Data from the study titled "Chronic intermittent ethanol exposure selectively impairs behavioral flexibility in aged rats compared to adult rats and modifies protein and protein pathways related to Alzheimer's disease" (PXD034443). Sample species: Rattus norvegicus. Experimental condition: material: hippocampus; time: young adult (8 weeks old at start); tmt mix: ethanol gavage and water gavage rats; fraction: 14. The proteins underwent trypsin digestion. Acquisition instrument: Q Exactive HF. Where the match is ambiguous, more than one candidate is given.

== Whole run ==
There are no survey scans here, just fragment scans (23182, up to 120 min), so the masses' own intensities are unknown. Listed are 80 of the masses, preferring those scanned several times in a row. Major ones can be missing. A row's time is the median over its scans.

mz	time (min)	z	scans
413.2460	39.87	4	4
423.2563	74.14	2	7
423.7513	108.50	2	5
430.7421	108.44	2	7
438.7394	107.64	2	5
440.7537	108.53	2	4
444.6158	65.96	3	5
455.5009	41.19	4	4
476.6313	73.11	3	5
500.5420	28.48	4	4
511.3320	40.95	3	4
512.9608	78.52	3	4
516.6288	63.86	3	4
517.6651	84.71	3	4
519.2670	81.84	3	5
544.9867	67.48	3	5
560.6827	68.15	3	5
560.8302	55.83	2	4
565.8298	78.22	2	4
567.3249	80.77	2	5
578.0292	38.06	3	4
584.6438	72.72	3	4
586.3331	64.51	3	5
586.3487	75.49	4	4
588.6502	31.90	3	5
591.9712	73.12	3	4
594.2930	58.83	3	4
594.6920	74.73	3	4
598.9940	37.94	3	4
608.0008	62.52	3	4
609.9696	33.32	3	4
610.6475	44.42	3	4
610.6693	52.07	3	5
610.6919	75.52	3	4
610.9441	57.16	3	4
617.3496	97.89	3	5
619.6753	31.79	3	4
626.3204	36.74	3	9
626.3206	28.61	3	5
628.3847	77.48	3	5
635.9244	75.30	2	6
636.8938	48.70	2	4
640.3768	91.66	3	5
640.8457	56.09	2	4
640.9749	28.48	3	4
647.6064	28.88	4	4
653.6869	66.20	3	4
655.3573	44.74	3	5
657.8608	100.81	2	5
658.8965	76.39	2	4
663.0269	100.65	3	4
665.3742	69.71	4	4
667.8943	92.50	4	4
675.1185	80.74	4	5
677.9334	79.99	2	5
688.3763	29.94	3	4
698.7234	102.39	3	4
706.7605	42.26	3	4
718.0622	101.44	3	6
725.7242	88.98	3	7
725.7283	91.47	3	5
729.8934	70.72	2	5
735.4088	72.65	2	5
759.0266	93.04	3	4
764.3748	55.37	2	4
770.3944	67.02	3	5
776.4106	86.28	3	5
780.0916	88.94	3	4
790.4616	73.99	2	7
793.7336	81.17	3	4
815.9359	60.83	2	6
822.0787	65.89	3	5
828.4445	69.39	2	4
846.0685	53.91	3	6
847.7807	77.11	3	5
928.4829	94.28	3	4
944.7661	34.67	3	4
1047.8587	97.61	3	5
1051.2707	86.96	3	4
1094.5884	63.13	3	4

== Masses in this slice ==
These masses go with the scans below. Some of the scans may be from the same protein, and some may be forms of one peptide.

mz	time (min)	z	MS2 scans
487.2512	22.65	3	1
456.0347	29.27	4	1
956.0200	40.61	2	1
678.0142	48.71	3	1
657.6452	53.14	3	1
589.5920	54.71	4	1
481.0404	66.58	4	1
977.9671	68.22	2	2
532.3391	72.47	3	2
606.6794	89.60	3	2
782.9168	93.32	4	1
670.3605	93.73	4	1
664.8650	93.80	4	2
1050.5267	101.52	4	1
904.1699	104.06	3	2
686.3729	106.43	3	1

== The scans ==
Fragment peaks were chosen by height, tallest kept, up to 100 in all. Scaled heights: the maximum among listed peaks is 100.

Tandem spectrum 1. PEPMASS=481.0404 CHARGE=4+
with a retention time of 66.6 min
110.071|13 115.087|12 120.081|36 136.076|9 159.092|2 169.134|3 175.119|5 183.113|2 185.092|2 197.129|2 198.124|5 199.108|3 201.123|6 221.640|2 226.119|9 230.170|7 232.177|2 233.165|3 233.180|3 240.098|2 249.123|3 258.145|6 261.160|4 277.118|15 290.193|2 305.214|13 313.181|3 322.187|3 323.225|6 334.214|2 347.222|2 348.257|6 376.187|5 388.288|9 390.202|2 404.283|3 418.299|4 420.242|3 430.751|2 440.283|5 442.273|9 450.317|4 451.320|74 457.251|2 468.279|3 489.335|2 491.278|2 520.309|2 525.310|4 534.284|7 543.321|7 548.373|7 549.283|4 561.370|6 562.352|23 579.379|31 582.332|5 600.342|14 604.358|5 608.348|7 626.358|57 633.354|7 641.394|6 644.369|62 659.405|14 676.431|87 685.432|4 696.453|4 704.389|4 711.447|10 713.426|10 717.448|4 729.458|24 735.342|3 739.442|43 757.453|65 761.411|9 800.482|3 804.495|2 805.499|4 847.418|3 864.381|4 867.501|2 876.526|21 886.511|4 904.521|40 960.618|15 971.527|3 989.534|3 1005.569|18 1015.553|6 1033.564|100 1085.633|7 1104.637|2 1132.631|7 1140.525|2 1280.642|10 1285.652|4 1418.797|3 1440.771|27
Call: [TMTpro]-HTTIFEVLPQK[TMTpro] [99%]
Protein: Serotransferrin (Tf, P12346)
Matched peaks: immonium H 110.071 | immonium F 120.081 | internal PQ-CO 198.124 | b1++ 221.640 | internal PQ 226.119 | internal IF-CO 233.165 | internal FE-CO 249.123 | internal IF 261.160 | internal FE 277.118 | y2++ 290.193 | intact tag 305.214 | internal FEV 376.187 | internal IFE 390.202 | b1+ 442.273 | y1+ 451.320 | b2-H2O+ 525.310 | b2+ 543.321 | y2-H2O+ 561.370 | y2-NH3+ 562.352 | y2+ 579.379 | b3-H2O+ 626.358 | b3+ 644.369 | y3-NH3+ 659.405 | y3+ 676.431 | a4+ 729.458 | b4-H2O+ 739.442 | b4+ 757.453 | a5+ 876.526 | b5-H2O+ 886.511 | b5+ 904.521 | a6+ 1005.569 | b6-H2O+ 1015.553 | b6+ 1033.564 | a7+ 1104.637 | b7+ 1132.631

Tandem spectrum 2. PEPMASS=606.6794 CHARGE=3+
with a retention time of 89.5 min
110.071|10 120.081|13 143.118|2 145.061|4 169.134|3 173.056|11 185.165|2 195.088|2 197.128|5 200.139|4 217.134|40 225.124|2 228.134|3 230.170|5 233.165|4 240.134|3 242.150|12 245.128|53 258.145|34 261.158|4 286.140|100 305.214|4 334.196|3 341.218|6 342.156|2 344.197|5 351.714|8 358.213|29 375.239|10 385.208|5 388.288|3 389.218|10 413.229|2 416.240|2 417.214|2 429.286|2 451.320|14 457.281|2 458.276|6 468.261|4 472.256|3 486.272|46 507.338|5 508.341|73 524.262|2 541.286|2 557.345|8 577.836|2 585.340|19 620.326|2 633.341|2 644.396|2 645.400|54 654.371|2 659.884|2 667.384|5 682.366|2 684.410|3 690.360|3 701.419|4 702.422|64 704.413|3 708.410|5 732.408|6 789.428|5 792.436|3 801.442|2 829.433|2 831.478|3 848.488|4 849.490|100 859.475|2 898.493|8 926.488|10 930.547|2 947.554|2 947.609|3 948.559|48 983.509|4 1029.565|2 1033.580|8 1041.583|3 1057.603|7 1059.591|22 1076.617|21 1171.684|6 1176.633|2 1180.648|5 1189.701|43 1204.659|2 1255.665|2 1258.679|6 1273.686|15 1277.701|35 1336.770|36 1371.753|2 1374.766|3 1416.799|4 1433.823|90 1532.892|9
Call: DGIVPFLQVFGHGK[TMTpro] [99%]
Protein: Solute carrier family 12 member 5 (Slc12a5, Q63633)
Matched peaks: immonium H 110.071 | immonium F 120.081 | a2+ 145.061 | internal VP-CO 169.134 | b2+ 173.056 | internal GH 195.088 | internal VP 197.128 | internal QV-CO 200.139 | internal PF-CO 217.134 | internal QV 228.134 | internal FL-CO 233.165 | internal LQ 242.150 | internal PF 245.128 | a3+ 258.145 | internal FL 261.158 | b3+ 286.140 | intact tag 305.214 | internal LQV 341.218 | internal FGH 342.156 | internal VPF 344.197 | y4++ 351.714 | internal PFL 358.213 | b4+ 385.208 | internal FLQ 389.218 | y1+ 451.320 | internal IVPF 457.281 | internal PFLQ 486.272 | y2+ 508.341 | internal PFLQV 585.340 | y3+ 645.400 | y4-H2O+ 684.410 | y4+ 702.422 | internal PFLQVF 732.408 | y5+ 849.490 | y6+ 948.559 | y7-NH3+ 1059.591 | y7+ 1076.617 | y8+ 1189.701 | y9+ 1336.770 | y10-NH3+ 1416.799 | y10+ 1433.823 | y11+ 1532.892

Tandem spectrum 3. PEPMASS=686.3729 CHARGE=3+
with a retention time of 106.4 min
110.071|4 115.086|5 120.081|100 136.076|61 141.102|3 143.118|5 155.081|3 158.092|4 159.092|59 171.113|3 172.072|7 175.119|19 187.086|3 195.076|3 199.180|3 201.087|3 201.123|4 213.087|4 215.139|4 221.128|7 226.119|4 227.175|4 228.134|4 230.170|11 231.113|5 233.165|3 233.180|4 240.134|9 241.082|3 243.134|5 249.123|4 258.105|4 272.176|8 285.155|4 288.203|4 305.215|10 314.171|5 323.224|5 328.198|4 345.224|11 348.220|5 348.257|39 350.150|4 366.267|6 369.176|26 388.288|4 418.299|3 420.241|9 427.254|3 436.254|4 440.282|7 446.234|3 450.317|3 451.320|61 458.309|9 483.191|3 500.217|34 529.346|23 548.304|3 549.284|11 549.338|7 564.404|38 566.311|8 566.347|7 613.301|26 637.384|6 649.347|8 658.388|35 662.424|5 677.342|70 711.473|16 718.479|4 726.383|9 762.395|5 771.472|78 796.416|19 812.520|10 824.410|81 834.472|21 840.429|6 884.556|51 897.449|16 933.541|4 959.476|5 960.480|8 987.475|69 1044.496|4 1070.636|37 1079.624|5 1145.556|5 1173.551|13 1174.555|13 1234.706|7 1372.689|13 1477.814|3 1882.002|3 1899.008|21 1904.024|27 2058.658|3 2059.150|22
Call: [TMTpro]-DEQFYWIIEALGIR [99%]
Protein: Bifunctional glutamate/proline--tRNA ligase (Eprs1, A0A8I6GJ92)
Matched peaks: immonium F 120.081 | immonium Y 136.076 | internal LG-CO 143.118 | y1-NH3+ 158.092 | immonium W 159.092 | internal LG 171.113 | y1+ 175.119 | internal II-CO 199.180 | internal EA 201.087 | internal IE-CO 215.139 | internal II 227.175 | internal IE 243.134 | y2+ 288.203 | intact tag 305.215 | internal IEA 314.171 | y3-NH3+ 328.198 | y3+ 345.224 | internal YW 350.150 | b1+ 420.241 | internal IIEA 427.254 | y4+ 458.309 | y5+ 529.346 | b2+ 549.284 | a3+ 649.347 | y6+ 658.388 | b3+ 677.342 | y7+ 771.472 | a4+ 796.416 | b4+ 824.410 | y8+ 884.556 | a5+ 959.476 | b5+ 987.475 | y9+ 1070.636 | a6+ 1145.556 | b6+ 1173.551 | b6+ iso1 1174.555

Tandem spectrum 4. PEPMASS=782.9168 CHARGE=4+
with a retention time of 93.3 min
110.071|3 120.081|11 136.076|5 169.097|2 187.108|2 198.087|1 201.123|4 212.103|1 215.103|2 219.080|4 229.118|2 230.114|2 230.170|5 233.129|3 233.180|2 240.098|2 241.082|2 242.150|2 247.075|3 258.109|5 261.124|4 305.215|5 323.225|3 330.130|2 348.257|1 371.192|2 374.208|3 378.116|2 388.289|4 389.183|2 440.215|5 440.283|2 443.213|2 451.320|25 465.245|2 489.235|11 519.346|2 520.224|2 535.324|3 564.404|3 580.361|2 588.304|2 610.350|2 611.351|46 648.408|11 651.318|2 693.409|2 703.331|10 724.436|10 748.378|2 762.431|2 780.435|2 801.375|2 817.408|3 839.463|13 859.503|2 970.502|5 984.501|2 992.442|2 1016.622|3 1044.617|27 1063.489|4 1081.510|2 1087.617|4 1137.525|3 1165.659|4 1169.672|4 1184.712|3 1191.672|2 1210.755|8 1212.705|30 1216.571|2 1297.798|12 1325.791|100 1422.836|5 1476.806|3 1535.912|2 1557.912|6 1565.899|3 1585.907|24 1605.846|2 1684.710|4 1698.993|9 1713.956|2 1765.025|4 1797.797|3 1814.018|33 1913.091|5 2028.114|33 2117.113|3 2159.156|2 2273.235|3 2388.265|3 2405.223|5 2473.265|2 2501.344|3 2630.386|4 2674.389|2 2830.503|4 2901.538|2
Call: [TMTpro]-C[Carbamidomethyl]FK[TMTpro]PALPYLDVDMMDIC[Carbamidomethyl]K[TMTpro] [99%]
Protein: COP9 signalosome complex subunit 3 (Cops3, Q68FW9)
Matched peaks: immonium F 120.081 | immonium Y 136.076 | internal PA 169.097 | internal DV-CO 187.108 | internal LD-CO 201.123 | internal DV 215.103 | internal DM-CO 219.080 | internal LD 229.118 | internal PY-CO 233.129 | internal DM 247.075 | internal PY 261.124 | intact tag 305.215 | internal DVD 330.130 | internal LPY 374.208 | internal DMM 378.116 | internal LDVD 443.213 | y1+ 451.320 | b1+ 465.245 | internal PYLD 489.235 | internal PYLDV 588.304 | y2+ 611.351 | internal PYLDVD 703.331 | y3+ 724.436 | y4+ 839.463 | y5+ 970.502 | a3+ 1016.622 | b3+ 1044.617 | a5+ 1184.712 | b5+ 1212.705 | y7+ 1216.571 | a6+ 1297.798 | b6+ 1325.791 | b7+ 1422.836 | a8+ 1557.912 | b8+ 1585.907 | b9+ 1698.993 | b10+ 1814.018 | b11+ 1913.091 | b12+ 2028.114 | b13+ 2159.156 | b15+ 2405.223

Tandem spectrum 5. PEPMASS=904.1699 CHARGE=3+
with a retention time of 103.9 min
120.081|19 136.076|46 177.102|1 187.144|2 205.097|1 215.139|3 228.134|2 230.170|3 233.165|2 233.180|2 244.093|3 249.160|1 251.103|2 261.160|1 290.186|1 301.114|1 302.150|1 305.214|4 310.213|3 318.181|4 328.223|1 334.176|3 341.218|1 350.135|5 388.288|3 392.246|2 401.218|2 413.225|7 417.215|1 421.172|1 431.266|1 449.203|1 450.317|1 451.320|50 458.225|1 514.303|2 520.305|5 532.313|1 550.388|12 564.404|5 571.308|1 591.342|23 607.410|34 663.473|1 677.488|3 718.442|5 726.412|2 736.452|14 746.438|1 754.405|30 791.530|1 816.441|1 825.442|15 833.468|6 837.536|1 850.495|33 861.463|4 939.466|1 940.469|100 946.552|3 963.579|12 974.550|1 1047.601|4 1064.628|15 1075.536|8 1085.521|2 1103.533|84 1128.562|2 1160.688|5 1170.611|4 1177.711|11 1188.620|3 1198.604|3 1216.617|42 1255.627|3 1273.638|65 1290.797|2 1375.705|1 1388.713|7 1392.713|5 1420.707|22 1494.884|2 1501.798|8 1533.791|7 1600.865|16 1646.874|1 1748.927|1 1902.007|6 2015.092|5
Call: [TMTpro]-SQAYADYIGFILTLNEGVK[TMTpro] [99%]
Protein: Serine/threonine-protein phosphatase 2A activator (Ptpa, A0ABK0L0P6)
Matched peaks: immonium F 120.081 | immonium Y 136.076 | internal GF-CO 177.102 | internal LT-CO 187.144 | internal GF 205.097 | internal LT 215.139 | internal LN 228.134 | internal FI-CO 233.165 | internal NE 244.093 | internal FI 261.160 | internal NEG 301.114 | intact tag 305.214 | internal ILT-H2O 310.213 | internal IGF 318.181 | internal ILT 328.223 | internal YIG 334.176 | internal YAD 350.135 | b1+ 392.246 | internal AYAD 421.172 | internal IGFI 431.266 | internal DYIG 449.203 | y1+ 451.320 | internal TLNE 458.225 | b2+ 520.305 | y2+ 550.388 | b3+ 591.342 | y3+ 607.410 | y4-H2O+ 718.442 | a4+ 726.412 | y4+ 736.452 | b4+ 754.405 | b5+ 825.442 | y5-NH3+ 833.468 | y5+ 850.495 | b6+ 940.469 | y6-NH3+ 946.552 | y6+ 963.579 | y7-NH3+ 1047.601 | y7+ 1064.628 | a7+ 1075.536 | b7-H2O+ 1085.521 | b7+ 1103.533 | y8-NH3+ 1160.688 | y8+ 1177.711 | a8+ 1188.620 | b8-H2O+ 1198.604 | b8+ 1216.617 | b9-H2O+ 1255.627 | b9+ 1273.638 | y9+ 1290.797 | a10+ 1392.713 | b10+ 1420.707 | y11+ 1494.884 | b11+ 1533.791 | b12+ 1646.874

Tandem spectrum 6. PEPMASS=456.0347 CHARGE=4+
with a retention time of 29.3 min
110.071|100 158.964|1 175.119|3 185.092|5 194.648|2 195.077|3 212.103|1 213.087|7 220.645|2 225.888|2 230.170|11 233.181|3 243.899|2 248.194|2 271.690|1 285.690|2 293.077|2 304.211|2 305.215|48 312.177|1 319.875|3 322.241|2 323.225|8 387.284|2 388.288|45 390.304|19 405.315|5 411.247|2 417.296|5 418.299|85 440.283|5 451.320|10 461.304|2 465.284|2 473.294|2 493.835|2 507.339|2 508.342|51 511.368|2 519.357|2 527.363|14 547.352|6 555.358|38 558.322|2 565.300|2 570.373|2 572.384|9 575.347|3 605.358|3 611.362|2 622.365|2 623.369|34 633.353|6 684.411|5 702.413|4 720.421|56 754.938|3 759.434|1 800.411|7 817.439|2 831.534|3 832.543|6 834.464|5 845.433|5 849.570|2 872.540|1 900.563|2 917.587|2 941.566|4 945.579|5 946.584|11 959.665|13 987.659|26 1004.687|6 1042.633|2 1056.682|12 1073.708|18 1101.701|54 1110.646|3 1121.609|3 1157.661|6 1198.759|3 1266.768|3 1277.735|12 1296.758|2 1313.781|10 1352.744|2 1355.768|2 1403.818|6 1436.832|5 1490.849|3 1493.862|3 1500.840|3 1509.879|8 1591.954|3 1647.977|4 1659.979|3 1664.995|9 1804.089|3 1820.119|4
Call: [TMTpro]-IHK[TMTpro]NPDGK[TMTpro] [99%]
Protein: Bifunctional glutamate/proline--tRNA ligase (Eprs1, A0A8I6GJ92)
Matched peaks: immonium H 110.071 | internal PD-CO 185.092 | internal NP 212.103 | internal PD 213.087 | intact tag 305.215 | a1+ 390.304 | b1+ 418.299 | y1+ 451.320 | y2+ 508.342 | internal K[TMTpro]N-CO 519.357 | a2+ 527.363 | internal K[TMTpro]N 547.352 | b2+ 555.358 | y3-H2O+ 605.358 | y3+ 623.369 | internal HK[TMTpro]N 684.411 | y7++ 702.413 | y4+ 720.421 | internal K[TMTpro]NPD 759.434 | y5-NH3+ 817.439 | y5+ 834.464 | a3+ 959.665 | b3+ 987.659 | a4+ 1073.708 | b4+ 1101.701 | b5+ 1198.759 | y6+ 1266.768 | b6-NH3+ 1296.758 | b6+ 1313.781 | y7+ 1403.818

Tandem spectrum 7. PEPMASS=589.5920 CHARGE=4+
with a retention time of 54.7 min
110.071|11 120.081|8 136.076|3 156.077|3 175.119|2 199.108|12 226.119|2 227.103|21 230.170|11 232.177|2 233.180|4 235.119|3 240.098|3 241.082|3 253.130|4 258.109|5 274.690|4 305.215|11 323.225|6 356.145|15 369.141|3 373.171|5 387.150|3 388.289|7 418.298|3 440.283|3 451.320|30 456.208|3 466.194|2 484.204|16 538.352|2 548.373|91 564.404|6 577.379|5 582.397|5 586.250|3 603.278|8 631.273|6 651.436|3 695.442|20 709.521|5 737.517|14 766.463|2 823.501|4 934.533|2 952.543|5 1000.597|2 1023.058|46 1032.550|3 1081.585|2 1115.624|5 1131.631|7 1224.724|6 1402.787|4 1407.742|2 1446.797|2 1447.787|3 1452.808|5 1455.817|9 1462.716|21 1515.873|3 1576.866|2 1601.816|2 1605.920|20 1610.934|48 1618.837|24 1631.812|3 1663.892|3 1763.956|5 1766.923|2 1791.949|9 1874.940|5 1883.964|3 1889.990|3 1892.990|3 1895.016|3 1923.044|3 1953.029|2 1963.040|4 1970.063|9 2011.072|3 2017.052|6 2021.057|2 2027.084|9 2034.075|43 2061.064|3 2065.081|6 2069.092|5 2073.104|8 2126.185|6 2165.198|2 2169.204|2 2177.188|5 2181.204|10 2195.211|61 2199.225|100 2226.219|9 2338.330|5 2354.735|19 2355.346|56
Call: unassigned

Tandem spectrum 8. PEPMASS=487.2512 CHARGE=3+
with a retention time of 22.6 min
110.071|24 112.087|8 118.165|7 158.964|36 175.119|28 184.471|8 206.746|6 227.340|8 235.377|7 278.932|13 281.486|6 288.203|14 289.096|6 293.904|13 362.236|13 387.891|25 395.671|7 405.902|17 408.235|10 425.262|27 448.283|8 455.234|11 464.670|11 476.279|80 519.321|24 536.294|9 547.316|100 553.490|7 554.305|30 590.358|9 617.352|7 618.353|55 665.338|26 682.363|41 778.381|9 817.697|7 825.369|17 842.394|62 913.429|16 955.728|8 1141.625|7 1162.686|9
Call: [TMTpro]-GNAAC[Carbamidomethyl]QEHLR [99%]
Protein: Bifunctional glutamate/proline--tRNA ligase (Eprs1, A0A8I6GJ92)
Matched peaks: immonium H 110.071 | immonium R-NH3 112.087 | y1+ 175.119 | y2+ 288.203 | internal C[Carbamidomethyl]Q 289.096 | b1+ 362.236 | y3-NH3+ 408.235 | y3+ 425.262 | a2+ 448.283 | b2+ 476.279 | a3+ 519.321 | y4-H2O+ 536.294 | b3+ 547.316 | y4+ 554.305 | a4+ 590.358 | b4+ 618.353 | y5-NH3+ 665.338 | y5+ 682.363 | b5+ 778.381 | y6-NH3+ 825.369 | y6+ 842.394 | y7+ 913.429

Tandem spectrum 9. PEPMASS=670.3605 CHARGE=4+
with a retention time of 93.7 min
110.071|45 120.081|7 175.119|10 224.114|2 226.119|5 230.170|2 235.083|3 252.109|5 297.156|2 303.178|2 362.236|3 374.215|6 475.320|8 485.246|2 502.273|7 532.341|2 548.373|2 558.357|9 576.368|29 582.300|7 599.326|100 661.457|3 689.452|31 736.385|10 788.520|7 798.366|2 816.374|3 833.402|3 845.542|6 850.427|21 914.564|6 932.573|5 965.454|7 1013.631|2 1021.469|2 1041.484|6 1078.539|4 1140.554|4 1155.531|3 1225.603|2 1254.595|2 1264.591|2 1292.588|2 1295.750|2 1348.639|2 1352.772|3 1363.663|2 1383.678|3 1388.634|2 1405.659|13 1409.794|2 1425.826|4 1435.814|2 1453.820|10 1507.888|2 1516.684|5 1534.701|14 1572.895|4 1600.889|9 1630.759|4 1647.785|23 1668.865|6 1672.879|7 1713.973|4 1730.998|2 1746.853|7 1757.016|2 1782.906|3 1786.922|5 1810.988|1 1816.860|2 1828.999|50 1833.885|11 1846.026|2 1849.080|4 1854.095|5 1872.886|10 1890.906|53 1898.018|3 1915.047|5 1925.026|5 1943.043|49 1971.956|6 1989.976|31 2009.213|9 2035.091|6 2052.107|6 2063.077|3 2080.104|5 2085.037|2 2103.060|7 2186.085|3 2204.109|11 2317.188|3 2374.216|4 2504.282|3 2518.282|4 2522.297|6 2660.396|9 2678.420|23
Call: [TMTpro]-GLTIVGSVLEGTFLDNHPQAQR plus a sodium ion in place of a proton (+21.982 Da), site not determined [90%]
Protein: Solute carrier family 12 member 5 (Slc12a5, Q63633)
Matched peaks: immonium H 110.071 | immonium F 120.081 | y1+ 175.119 | internal NH-CO 224.114 | internal PQ 226.119 | internal NH 252.109 | internal PQA 297.156 | y2+ 303.178 | b1+ 362.236 | y3+ 374.215 | b2+ 475.320 | y4-NH3+ 485.246 | y4+ 502.273 | a3+ 548.373 | b3-H2O+ 558.357 | b3+ 576.368 | y5-NH3+ 582.300 | y5+ 599.326 | a4+ 661.457 | b4+ 689.452 | y6+ 736.385 | b5+ 788.520 | y7-NH3+ 833.402 | b6+ 845.542 | y7+ 850.427 | b7-H2O+ 914.564 | b7+ 932.573 | y8+ 965.454 | b8-H2O+ 1013.631 | y9+ 1078.539 | y10+ 1225.603 | b10+ 1295.750 | b11+ 1352.772 | y12+ 1383.678 | a12+ 1425.826 | b12-H2O+ 1435.814 | b12+ 1453.820 | y13-H2O+ 1516.684 | y13+ 1534.701 | a13+ 1572.895 | b13+ 1600.889 | y14-NH3+ 1630.759 | y14+ 1647.785 | b14+ 1713.973 | y15+ 1746.853 | b15-H2O+ 1810.988 | y16-NH3+ 1816.860 | b15+ 1828.999 | y16+ 1833.885 | y17-H2O+ 1872.886 | y17+ 1890.906 | a16+ 1915.047 | b16-H2O+ 1925.026 | b16+ 1943.043 | y18-H2O+ 1971.956 | y18+ 1989.976 | a17+ 2052.107 | b17-NH3+ 2063.077 | b17+ 2080.104 | y19-H2O+ 2085.037 | y19+ 2103.060 | y20-H2O+ 2186.085 | y20+ 2204.109 | y21+ 2317.188 | precursor+ 2678.420

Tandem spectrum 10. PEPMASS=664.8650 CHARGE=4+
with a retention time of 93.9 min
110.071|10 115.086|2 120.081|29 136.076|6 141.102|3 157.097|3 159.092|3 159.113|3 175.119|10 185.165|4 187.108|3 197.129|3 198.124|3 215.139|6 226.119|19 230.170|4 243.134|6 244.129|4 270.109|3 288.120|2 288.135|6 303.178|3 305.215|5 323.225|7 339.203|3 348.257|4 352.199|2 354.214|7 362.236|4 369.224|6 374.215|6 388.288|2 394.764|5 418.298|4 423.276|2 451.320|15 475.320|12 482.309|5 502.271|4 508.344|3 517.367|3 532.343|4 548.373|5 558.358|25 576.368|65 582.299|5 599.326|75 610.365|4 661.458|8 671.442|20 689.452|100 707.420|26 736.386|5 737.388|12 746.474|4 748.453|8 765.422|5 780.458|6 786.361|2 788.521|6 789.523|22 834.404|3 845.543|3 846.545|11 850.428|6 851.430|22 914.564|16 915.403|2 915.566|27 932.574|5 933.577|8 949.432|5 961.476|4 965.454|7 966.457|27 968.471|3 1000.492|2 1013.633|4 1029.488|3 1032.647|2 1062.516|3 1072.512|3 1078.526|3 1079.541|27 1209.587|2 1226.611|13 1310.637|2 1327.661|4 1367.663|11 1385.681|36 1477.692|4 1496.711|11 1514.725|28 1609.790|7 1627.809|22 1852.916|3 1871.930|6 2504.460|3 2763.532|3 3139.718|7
Compared with scan 9, the neutral mass is about 21.98 Da lighter. Recurring here: that scan's y1+, y2+, y3+, y4+, y5+, y6+, y7+ and y8+.
Call: [TMTpro]-GLTIVGSVLEGTFLDNHPQAQR [99%]
Protein: Solute carrier family 12 member 5 (Slc12a5, Q63633)
Matched peaks: immonium H 110.071 | immonium F 120.081 | internal VG 157.097 | internal SV-CO 159.113 | y1+ 175.119 | internal SV 187.108 | internal LT-H2O 197.129 | internal PQ-CO 198.124 | internal LT 215.139 | internal PQ 226.119 | internal LE 243.134 | internal VGS 244.129 | internal EGT-H2O 270.109 | internal EGT 288.120 | y2+ 303.178 | intact tag 305.215 | b1+ 362.236 | y3+ 374.215 | b2+ 475.320 | y4+ 502.271 | a3+ 548.373 | b3-H2O+ 558.358 | b3+ 576.368 | y5-NH3+ 582.299 | y5+ 599.326 | a4+ 661.458 | b4-H2O+ 671.442 | b4+ 689.452 | y6+ 736.386 | b5+ 788.521 | b6+ 845.543 | y7+ 850.428 | b7-H2O+ 914.564 | b7+ 932.574 | y8+ 965.454 | b8-H2O+ 1013.633

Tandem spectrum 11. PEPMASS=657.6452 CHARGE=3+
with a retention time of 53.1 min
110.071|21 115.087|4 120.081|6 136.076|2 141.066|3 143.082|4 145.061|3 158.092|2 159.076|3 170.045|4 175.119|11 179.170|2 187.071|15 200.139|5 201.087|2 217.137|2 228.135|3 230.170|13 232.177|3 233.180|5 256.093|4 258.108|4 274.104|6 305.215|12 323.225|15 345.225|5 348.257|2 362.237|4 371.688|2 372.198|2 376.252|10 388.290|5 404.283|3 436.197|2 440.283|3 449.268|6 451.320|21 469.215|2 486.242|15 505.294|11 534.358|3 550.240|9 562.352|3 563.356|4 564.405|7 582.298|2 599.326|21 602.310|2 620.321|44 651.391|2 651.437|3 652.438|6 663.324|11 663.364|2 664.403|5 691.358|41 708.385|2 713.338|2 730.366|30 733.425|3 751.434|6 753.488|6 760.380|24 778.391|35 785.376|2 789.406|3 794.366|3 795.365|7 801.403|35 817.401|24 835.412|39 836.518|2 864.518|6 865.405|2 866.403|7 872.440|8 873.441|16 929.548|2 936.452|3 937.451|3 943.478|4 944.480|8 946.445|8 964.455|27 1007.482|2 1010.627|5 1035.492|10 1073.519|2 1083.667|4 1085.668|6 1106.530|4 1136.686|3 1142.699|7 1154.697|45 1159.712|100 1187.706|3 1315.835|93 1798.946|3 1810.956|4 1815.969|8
Call: [TMTpro]-AEDASGEAAAMLNNM[Oxidation]R [99%]
Protein: Solute carrier family 12 member 5 (Slc12a5, Q63633)
Matched peaks: y1-NH3+ 158.092 | y1+ 175.119 | internal DAS-H2O 256.093 | internal GEA 258.108 | internal DAS 274.104 | intact tag 305.215 | a1+ 348.257 | y3-CH4SO+ 372.198 | b1+ 376.252 | y3+ 436.197 | y4-CH4SO+ 486.242 | b2+ 505.294 | y4+ 550.240 | y5-CH4SO+ 599.326 | b3-H2O+ 602.310 | b3+ 620.321 | y5+ 663.324 | a4+ 663.364 | b4+ 691.358 | y6-CH4SO+ 730.366 | b5-H2O+ 760.380 | b5+ 778.391 | y6+ 794.366 | y7-CH4SO+ 801.403 | b6-H2O+ 817.401 | b6+ 835.412 | y7+ 865.405 | y8-CH4SO+ 872.440 | y9-CH4SO+ 943.478 | b7-H2O+ 946.445 | b7+ 964.455 | y9+ 1007.482 | b8+ 1035.492 | b9+ 1106.530

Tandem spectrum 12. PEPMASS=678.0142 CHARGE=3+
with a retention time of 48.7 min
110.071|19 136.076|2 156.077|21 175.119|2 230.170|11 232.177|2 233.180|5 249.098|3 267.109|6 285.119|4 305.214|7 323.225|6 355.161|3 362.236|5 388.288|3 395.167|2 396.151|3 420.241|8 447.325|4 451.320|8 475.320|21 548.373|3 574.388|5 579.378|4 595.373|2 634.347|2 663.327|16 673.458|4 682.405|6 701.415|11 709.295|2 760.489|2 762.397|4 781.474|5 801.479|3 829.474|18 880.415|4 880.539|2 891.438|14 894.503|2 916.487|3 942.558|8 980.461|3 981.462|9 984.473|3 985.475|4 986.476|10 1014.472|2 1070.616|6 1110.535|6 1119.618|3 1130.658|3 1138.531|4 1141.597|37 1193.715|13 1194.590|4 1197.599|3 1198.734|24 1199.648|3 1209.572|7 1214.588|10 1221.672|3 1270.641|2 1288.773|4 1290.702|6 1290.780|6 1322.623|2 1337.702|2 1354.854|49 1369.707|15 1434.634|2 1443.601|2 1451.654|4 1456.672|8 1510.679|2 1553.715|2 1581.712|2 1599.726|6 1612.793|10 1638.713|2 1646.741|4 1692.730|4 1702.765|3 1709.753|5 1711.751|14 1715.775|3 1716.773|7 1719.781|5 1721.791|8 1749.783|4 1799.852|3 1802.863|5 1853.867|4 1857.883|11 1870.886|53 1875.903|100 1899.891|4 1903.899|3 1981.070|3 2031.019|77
Call: [TMTpro]-DQDVEPGAPSMGAK[TMTpro], carrying a sodium ion in place of a proton (+21.982 Da) at an undetermined site [40%]
Protein: Bifunctional glutamate/proline--tRNA ligase (Eprs1, A0A8I6GJ92), if the peptide is right
Matched peaks: intact tag 305.214 | b1+ 420.241 | y1+ 451.320 | y3+ 579.378 | b3+ 663.327 | b4+ 762.397 | y6+ 894.503 | a8+ 1110.535 | y9+ 1119.618 | b8+ 1138.531 | y10+ 1270.641 | b10+ 1322.623 | y11+ 1369.707 | b12+ 1510.679 | a13+ 1553.715 | b13+ 1581.712 | y13+ 1612.793

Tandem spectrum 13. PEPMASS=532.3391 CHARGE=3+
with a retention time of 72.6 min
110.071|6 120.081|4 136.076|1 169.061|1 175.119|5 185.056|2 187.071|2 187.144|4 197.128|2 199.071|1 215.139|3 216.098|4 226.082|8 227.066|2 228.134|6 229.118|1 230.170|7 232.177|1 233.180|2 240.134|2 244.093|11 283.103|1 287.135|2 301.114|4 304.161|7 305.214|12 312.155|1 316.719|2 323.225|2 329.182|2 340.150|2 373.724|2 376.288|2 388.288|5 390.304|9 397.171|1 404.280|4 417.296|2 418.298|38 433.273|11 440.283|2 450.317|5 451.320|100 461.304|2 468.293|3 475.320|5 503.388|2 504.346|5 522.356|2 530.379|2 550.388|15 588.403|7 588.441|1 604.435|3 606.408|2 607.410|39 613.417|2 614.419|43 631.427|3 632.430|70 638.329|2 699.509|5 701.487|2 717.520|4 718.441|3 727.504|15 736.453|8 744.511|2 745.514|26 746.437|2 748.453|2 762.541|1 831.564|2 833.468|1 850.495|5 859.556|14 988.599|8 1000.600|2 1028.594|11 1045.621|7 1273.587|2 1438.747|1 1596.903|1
Against scan 5, the neutral mass is about 1115.49 Da lighter. The peaks in common include that scan's y1+, y2+, y3+, y4+ and y5+. Shifted by that mass: that scan's b11+ to 418.298 (b1+ here).
Call: [TMTpro]-ILTLNEGVK[TMTpro] [99%]
Protein: Serine/threonine-protein phosphatase 2A activator (Ptpa, A0ABK0L0P6)
Matched peaks: internal EG-H2O 169.061 | internal EG 187.071 | internal LT-CO 187.144 | internal LT-H2O 197.128 | internal LT 215.139 | internal NE-CO 216.098 | internal NE-H2O 226.082 | internal LN 228.134 | internal NE 244.093 | internal NEG-H2O 283.103 | internal NEG 301.114 | intact tag 305.214 | internal TLN 329.182 | a1+ 390.304 | b1+ 418.298 | y1+ 451.320 | a2+ 503.388 | y2+ 550.388 | a3+ 604.435 | y3+ 607.410 | b3-H2O+ 614.419 | b3+ 632.430 | a4+ 717.520 | y4-H2O+ 718.441 | b4-H2O+ 727.504 | y4+ 736.453 | b4+ 745.514 | a5+ 831.564 | y5-NH3+ 833.468 | y5+ 850.495 | b5+ 859.556 | b6+ 988.599 | b7-NH3+ 1028.594 | b7+ 1045.621

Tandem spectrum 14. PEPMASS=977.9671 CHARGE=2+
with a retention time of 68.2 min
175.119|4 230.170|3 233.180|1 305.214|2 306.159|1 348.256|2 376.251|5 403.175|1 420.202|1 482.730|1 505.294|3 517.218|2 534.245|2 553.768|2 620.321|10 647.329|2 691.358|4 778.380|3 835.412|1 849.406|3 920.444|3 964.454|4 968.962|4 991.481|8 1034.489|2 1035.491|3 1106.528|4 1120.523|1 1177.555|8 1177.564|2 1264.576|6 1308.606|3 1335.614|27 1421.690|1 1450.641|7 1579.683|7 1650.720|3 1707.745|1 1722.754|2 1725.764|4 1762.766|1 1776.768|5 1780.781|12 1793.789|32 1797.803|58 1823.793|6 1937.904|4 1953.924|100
Relative to scan 11, the neutral mass is about 15.99 Da lighter. Shared peaks include that scan's b2+, b3+, b4+, b6+, b7+, b8+, b9+ and y1+. Moved by the same mass: scan 11's y3+ to 420.202, y4+ to 534.245, y5+ to 647.329, y7+ to 849.406, y9+ to 991.481.
Call: [TMTpro]-AEDASGEAAAMLNNMR [99%]
Protein: Solute carrier family 12 member 5 (Slc12a5, Q63633)
Matched peaks: y1+ 175.119 | intact tag 305.214 | y2+ 306.159 | a1+ 348.256 | b1+ 376.251 | y3-NH3+ 403.175 | y3+ 420.202 | b2+ 505.294 | y4-NH3+ 517.218 | y4+ 534.245 | b3+ 620.321 | y5+ 647.329 | b4+ 691.358 | b6+ 835.412 | y7+ 849.406 | y8+ 920.444 | b7+ 964.454 | precursor-H2O++ 968.962 | y9+ 991.481 | b8+ 1035.491 | b9+ 1106.528 | y10+ 1120.523 | y11+ 1177.555 | b10+ 1177.564 | y12+ 1264.576 | b11+ 1308.606 | y13+ 1335.614 | b12+ 1421.690 | y14+ 1450.641 | y15+ 1579.683

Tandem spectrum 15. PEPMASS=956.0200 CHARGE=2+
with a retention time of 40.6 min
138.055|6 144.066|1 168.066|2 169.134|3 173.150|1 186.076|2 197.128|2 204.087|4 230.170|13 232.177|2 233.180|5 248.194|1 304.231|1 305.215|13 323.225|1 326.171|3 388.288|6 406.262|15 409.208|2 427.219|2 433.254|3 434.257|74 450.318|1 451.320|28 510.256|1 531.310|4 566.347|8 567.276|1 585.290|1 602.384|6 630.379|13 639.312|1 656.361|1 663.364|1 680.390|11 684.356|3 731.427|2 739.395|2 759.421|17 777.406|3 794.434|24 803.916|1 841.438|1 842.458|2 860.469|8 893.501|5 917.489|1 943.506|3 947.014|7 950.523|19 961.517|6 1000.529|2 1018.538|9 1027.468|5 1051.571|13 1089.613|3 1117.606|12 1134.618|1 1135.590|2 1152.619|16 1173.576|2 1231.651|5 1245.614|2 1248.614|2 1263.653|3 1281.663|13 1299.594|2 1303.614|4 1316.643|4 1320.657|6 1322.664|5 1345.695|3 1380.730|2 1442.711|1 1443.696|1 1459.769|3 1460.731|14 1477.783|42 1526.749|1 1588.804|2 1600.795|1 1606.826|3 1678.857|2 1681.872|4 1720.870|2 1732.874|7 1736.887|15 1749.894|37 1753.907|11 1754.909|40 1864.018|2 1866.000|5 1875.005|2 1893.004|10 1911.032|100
Call: [TMTpro]-EPVETTGVNNDK[TMTpro] [99%]
Protein: Anamorsin (Ciapin1, Q5XID1)
Matched peaks: internal PV-CO 169.134 | internal PV 197.128 | intact tag 305.215 | internal PVE 326.171 | a1+ 406.262 | internal PVET 427.219 | b1+ 434.257 | y1+ 451.320 | b2+ 531.310 | y2+ 566.347 | internal PVETTG 585.290 | a3+ 602.384 | b3+ 630.379 | y3-NH3+ 663.364 | y3+ 680.390 | a4+ 731.427 | y11++ 739.395 | b4+ 759.421 | y4-NH3+ 777.406 | y4+ 794.434 | b5-H2O+ 842.458 | b5+ 860.469 | y5+ 893.501 | b6-H2O+ 943.506 | precursor-H2O++ 947.014 | y6+ 950.523 | b6+ 961.517 | b7-H2O+ 1000.529 | b7+ 1018.538 | y7+ 1051.571 | a8+ 1089.613 | b8+ 1117.606 | y8-H2O+ 1134.618 | y8-NH3+ 1135.590 | y8+ 1152.619 | b9+ 1231.651 | y9-H2O+ 1263.653 | y9+ 1281.663 | b10+ 1345.695 | y10+ 1380.730 | b11-H2O+ 1442.711 | b11-NH3+ 1443.696 | y11-H2O+ 1459.769 | b11+ 1460.731 | y11+ 1477.783 | precursor+ 1911.032

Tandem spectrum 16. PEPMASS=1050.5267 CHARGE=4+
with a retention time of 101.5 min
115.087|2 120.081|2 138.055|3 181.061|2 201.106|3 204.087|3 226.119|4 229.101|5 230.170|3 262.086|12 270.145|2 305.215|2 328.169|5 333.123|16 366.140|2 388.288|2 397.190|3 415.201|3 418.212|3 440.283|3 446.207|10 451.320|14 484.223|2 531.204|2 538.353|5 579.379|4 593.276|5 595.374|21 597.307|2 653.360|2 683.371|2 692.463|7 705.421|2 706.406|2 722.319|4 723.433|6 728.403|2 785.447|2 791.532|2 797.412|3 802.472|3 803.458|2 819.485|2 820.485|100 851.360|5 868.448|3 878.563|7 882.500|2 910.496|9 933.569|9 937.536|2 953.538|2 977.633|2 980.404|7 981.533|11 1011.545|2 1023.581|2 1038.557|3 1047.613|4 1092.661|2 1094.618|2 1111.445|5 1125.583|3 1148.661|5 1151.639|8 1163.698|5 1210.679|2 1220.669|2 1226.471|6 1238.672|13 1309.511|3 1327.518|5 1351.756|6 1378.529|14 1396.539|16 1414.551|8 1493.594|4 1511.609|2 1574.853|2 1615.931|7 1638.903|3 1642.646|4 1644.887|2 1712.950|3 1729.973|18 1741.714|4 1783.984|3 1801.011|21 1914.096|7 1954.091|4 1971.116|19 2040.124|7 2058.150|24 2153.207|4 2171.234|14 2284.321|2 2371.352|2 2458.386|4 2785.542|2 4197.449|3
Call: [TMTpro]-NM[Oxidation]ALFEEEMDTSPMVSSLLSGLANYTNLPQGSK[TMTpro] [45%] / [TMTpro]-NMALFEEEM[Oxidation]DTSPMVSSLLSGLANYTNLPQGSK[TMTpro] [25%] / [TMTpro]-NMALFEEEMDTSPM[Oxidation]VSSLLSGLANYTNLPQGSK[TMTpro] [20%]
Protein: Solute carrier family 12 member 5 (Slc12a5, Q63633)
Matched peaks (first sequence): immonium F 120.081 | intact tag 305.215 | internal PMV 328.169 | internal SPMV 415.201 | y1+ 451.320 | y2+ 538.353 | y3+ 595.374 | y4-H2O+ 705.421 | y4-NH3+ 706.406 | y4+ 723.433 | y5-H2O+ 802.472 | y5-NH3+ 803.458 | y5+ 820.485 | y6+ 933.569 | y7+ 1047.613 | y8+ 1148.661

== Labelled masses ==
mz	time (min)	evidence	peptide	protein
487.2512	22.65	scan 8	[TMTpro]-GNAAC[Carbamidomethyl]QEHLR	Eprs1
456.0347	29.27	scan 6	[TMTpro]-IHK[TMTpro]NPDGK[TMTpro]	Eprs1
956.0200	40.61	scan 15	[TMTpro]-EPVETTGVNNDK[TMTpro]	Ciapin1
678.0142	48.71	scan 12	[TMTpro]-DQDVEPGAPSMGAK[TMTpro] with a sodium ion in place of a proton (+21.982 Da) (unlocalised) (only a guess)	Eprs1, if the peptide is right
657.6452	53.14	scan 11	[TMTpro]-AEDASGEAAAMLNNM[Oxidation]R	Slc12a5
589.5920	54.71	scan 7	no label	-
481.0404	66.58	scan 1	[TMTpro]-HTTIFEVLPQK[TMTpro]	Tf
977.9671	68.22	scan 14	[TMTpro]-AEDASGEAAAMLNNMR	Slc12a5
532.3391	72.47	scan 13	[TMTpro]-ILTLNEGVK[TMTpro]	Ptpa
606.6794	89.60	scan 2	DGIVPFLQVFGHGK[TMTpro]	Slc12a5
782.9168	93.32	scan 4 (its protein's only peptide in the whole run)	[TMTpro]-C[Carbamidomethyl]FK[TMTpro]PALPYLDVDMMDIC[Carbamidomethyl]K[TMTpro]	Cops3 (rests on one peptide)
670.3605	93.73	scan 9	[TMTpro]-GLTIVGSVLEGTFLDNHPQAQR plus a sodium ion in place of a proton (+21.982 Da), site not determined	Slc12a5
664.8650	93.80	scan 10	[TMTpro]-GLTIVGSVLEGTFLDNHPQAQR	Slc12a5
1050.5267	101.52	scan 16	[TMTpro]-NM[Oxidation]ALFEEEMDTSPMVSSLLSGLANYTNLPQGSK[TMTpro] (site uncertain)	Slc12a5
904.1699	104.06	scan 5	[TMTpro]-SQAYADYIGFILTLNEGVK[TMTpro]	Ptpa
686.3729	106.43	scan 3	[TMTpro]-DEQFYWIIEALGIR	Eprs1

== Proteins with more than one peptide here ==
- Scans 2, 9, 10, 11, 14 and 16: 4 peptides of Solute carrier family 12 member 5 (Slc12a5, Q63633). These scans cover residues 67-99, 239-254, 539-552 and 726-747 of its 1139 residues.
- Scans 3, 6 and 8: 3 peptides of Bifunctional glutamate/proline--tRNA ligase (Eprs1, A0A8I6GJ92). These scans cover residues 130-139, 403-416 and 586-593 of its 1519 residues. Scan 12 may belong here too.
- Scans 5 and 13: 2 peptides of Serine/threonine-protein phosphatase 2A activator (Ptpa, A0ABK0L0P6). These scans cover residues 42-60 of its 354 residues.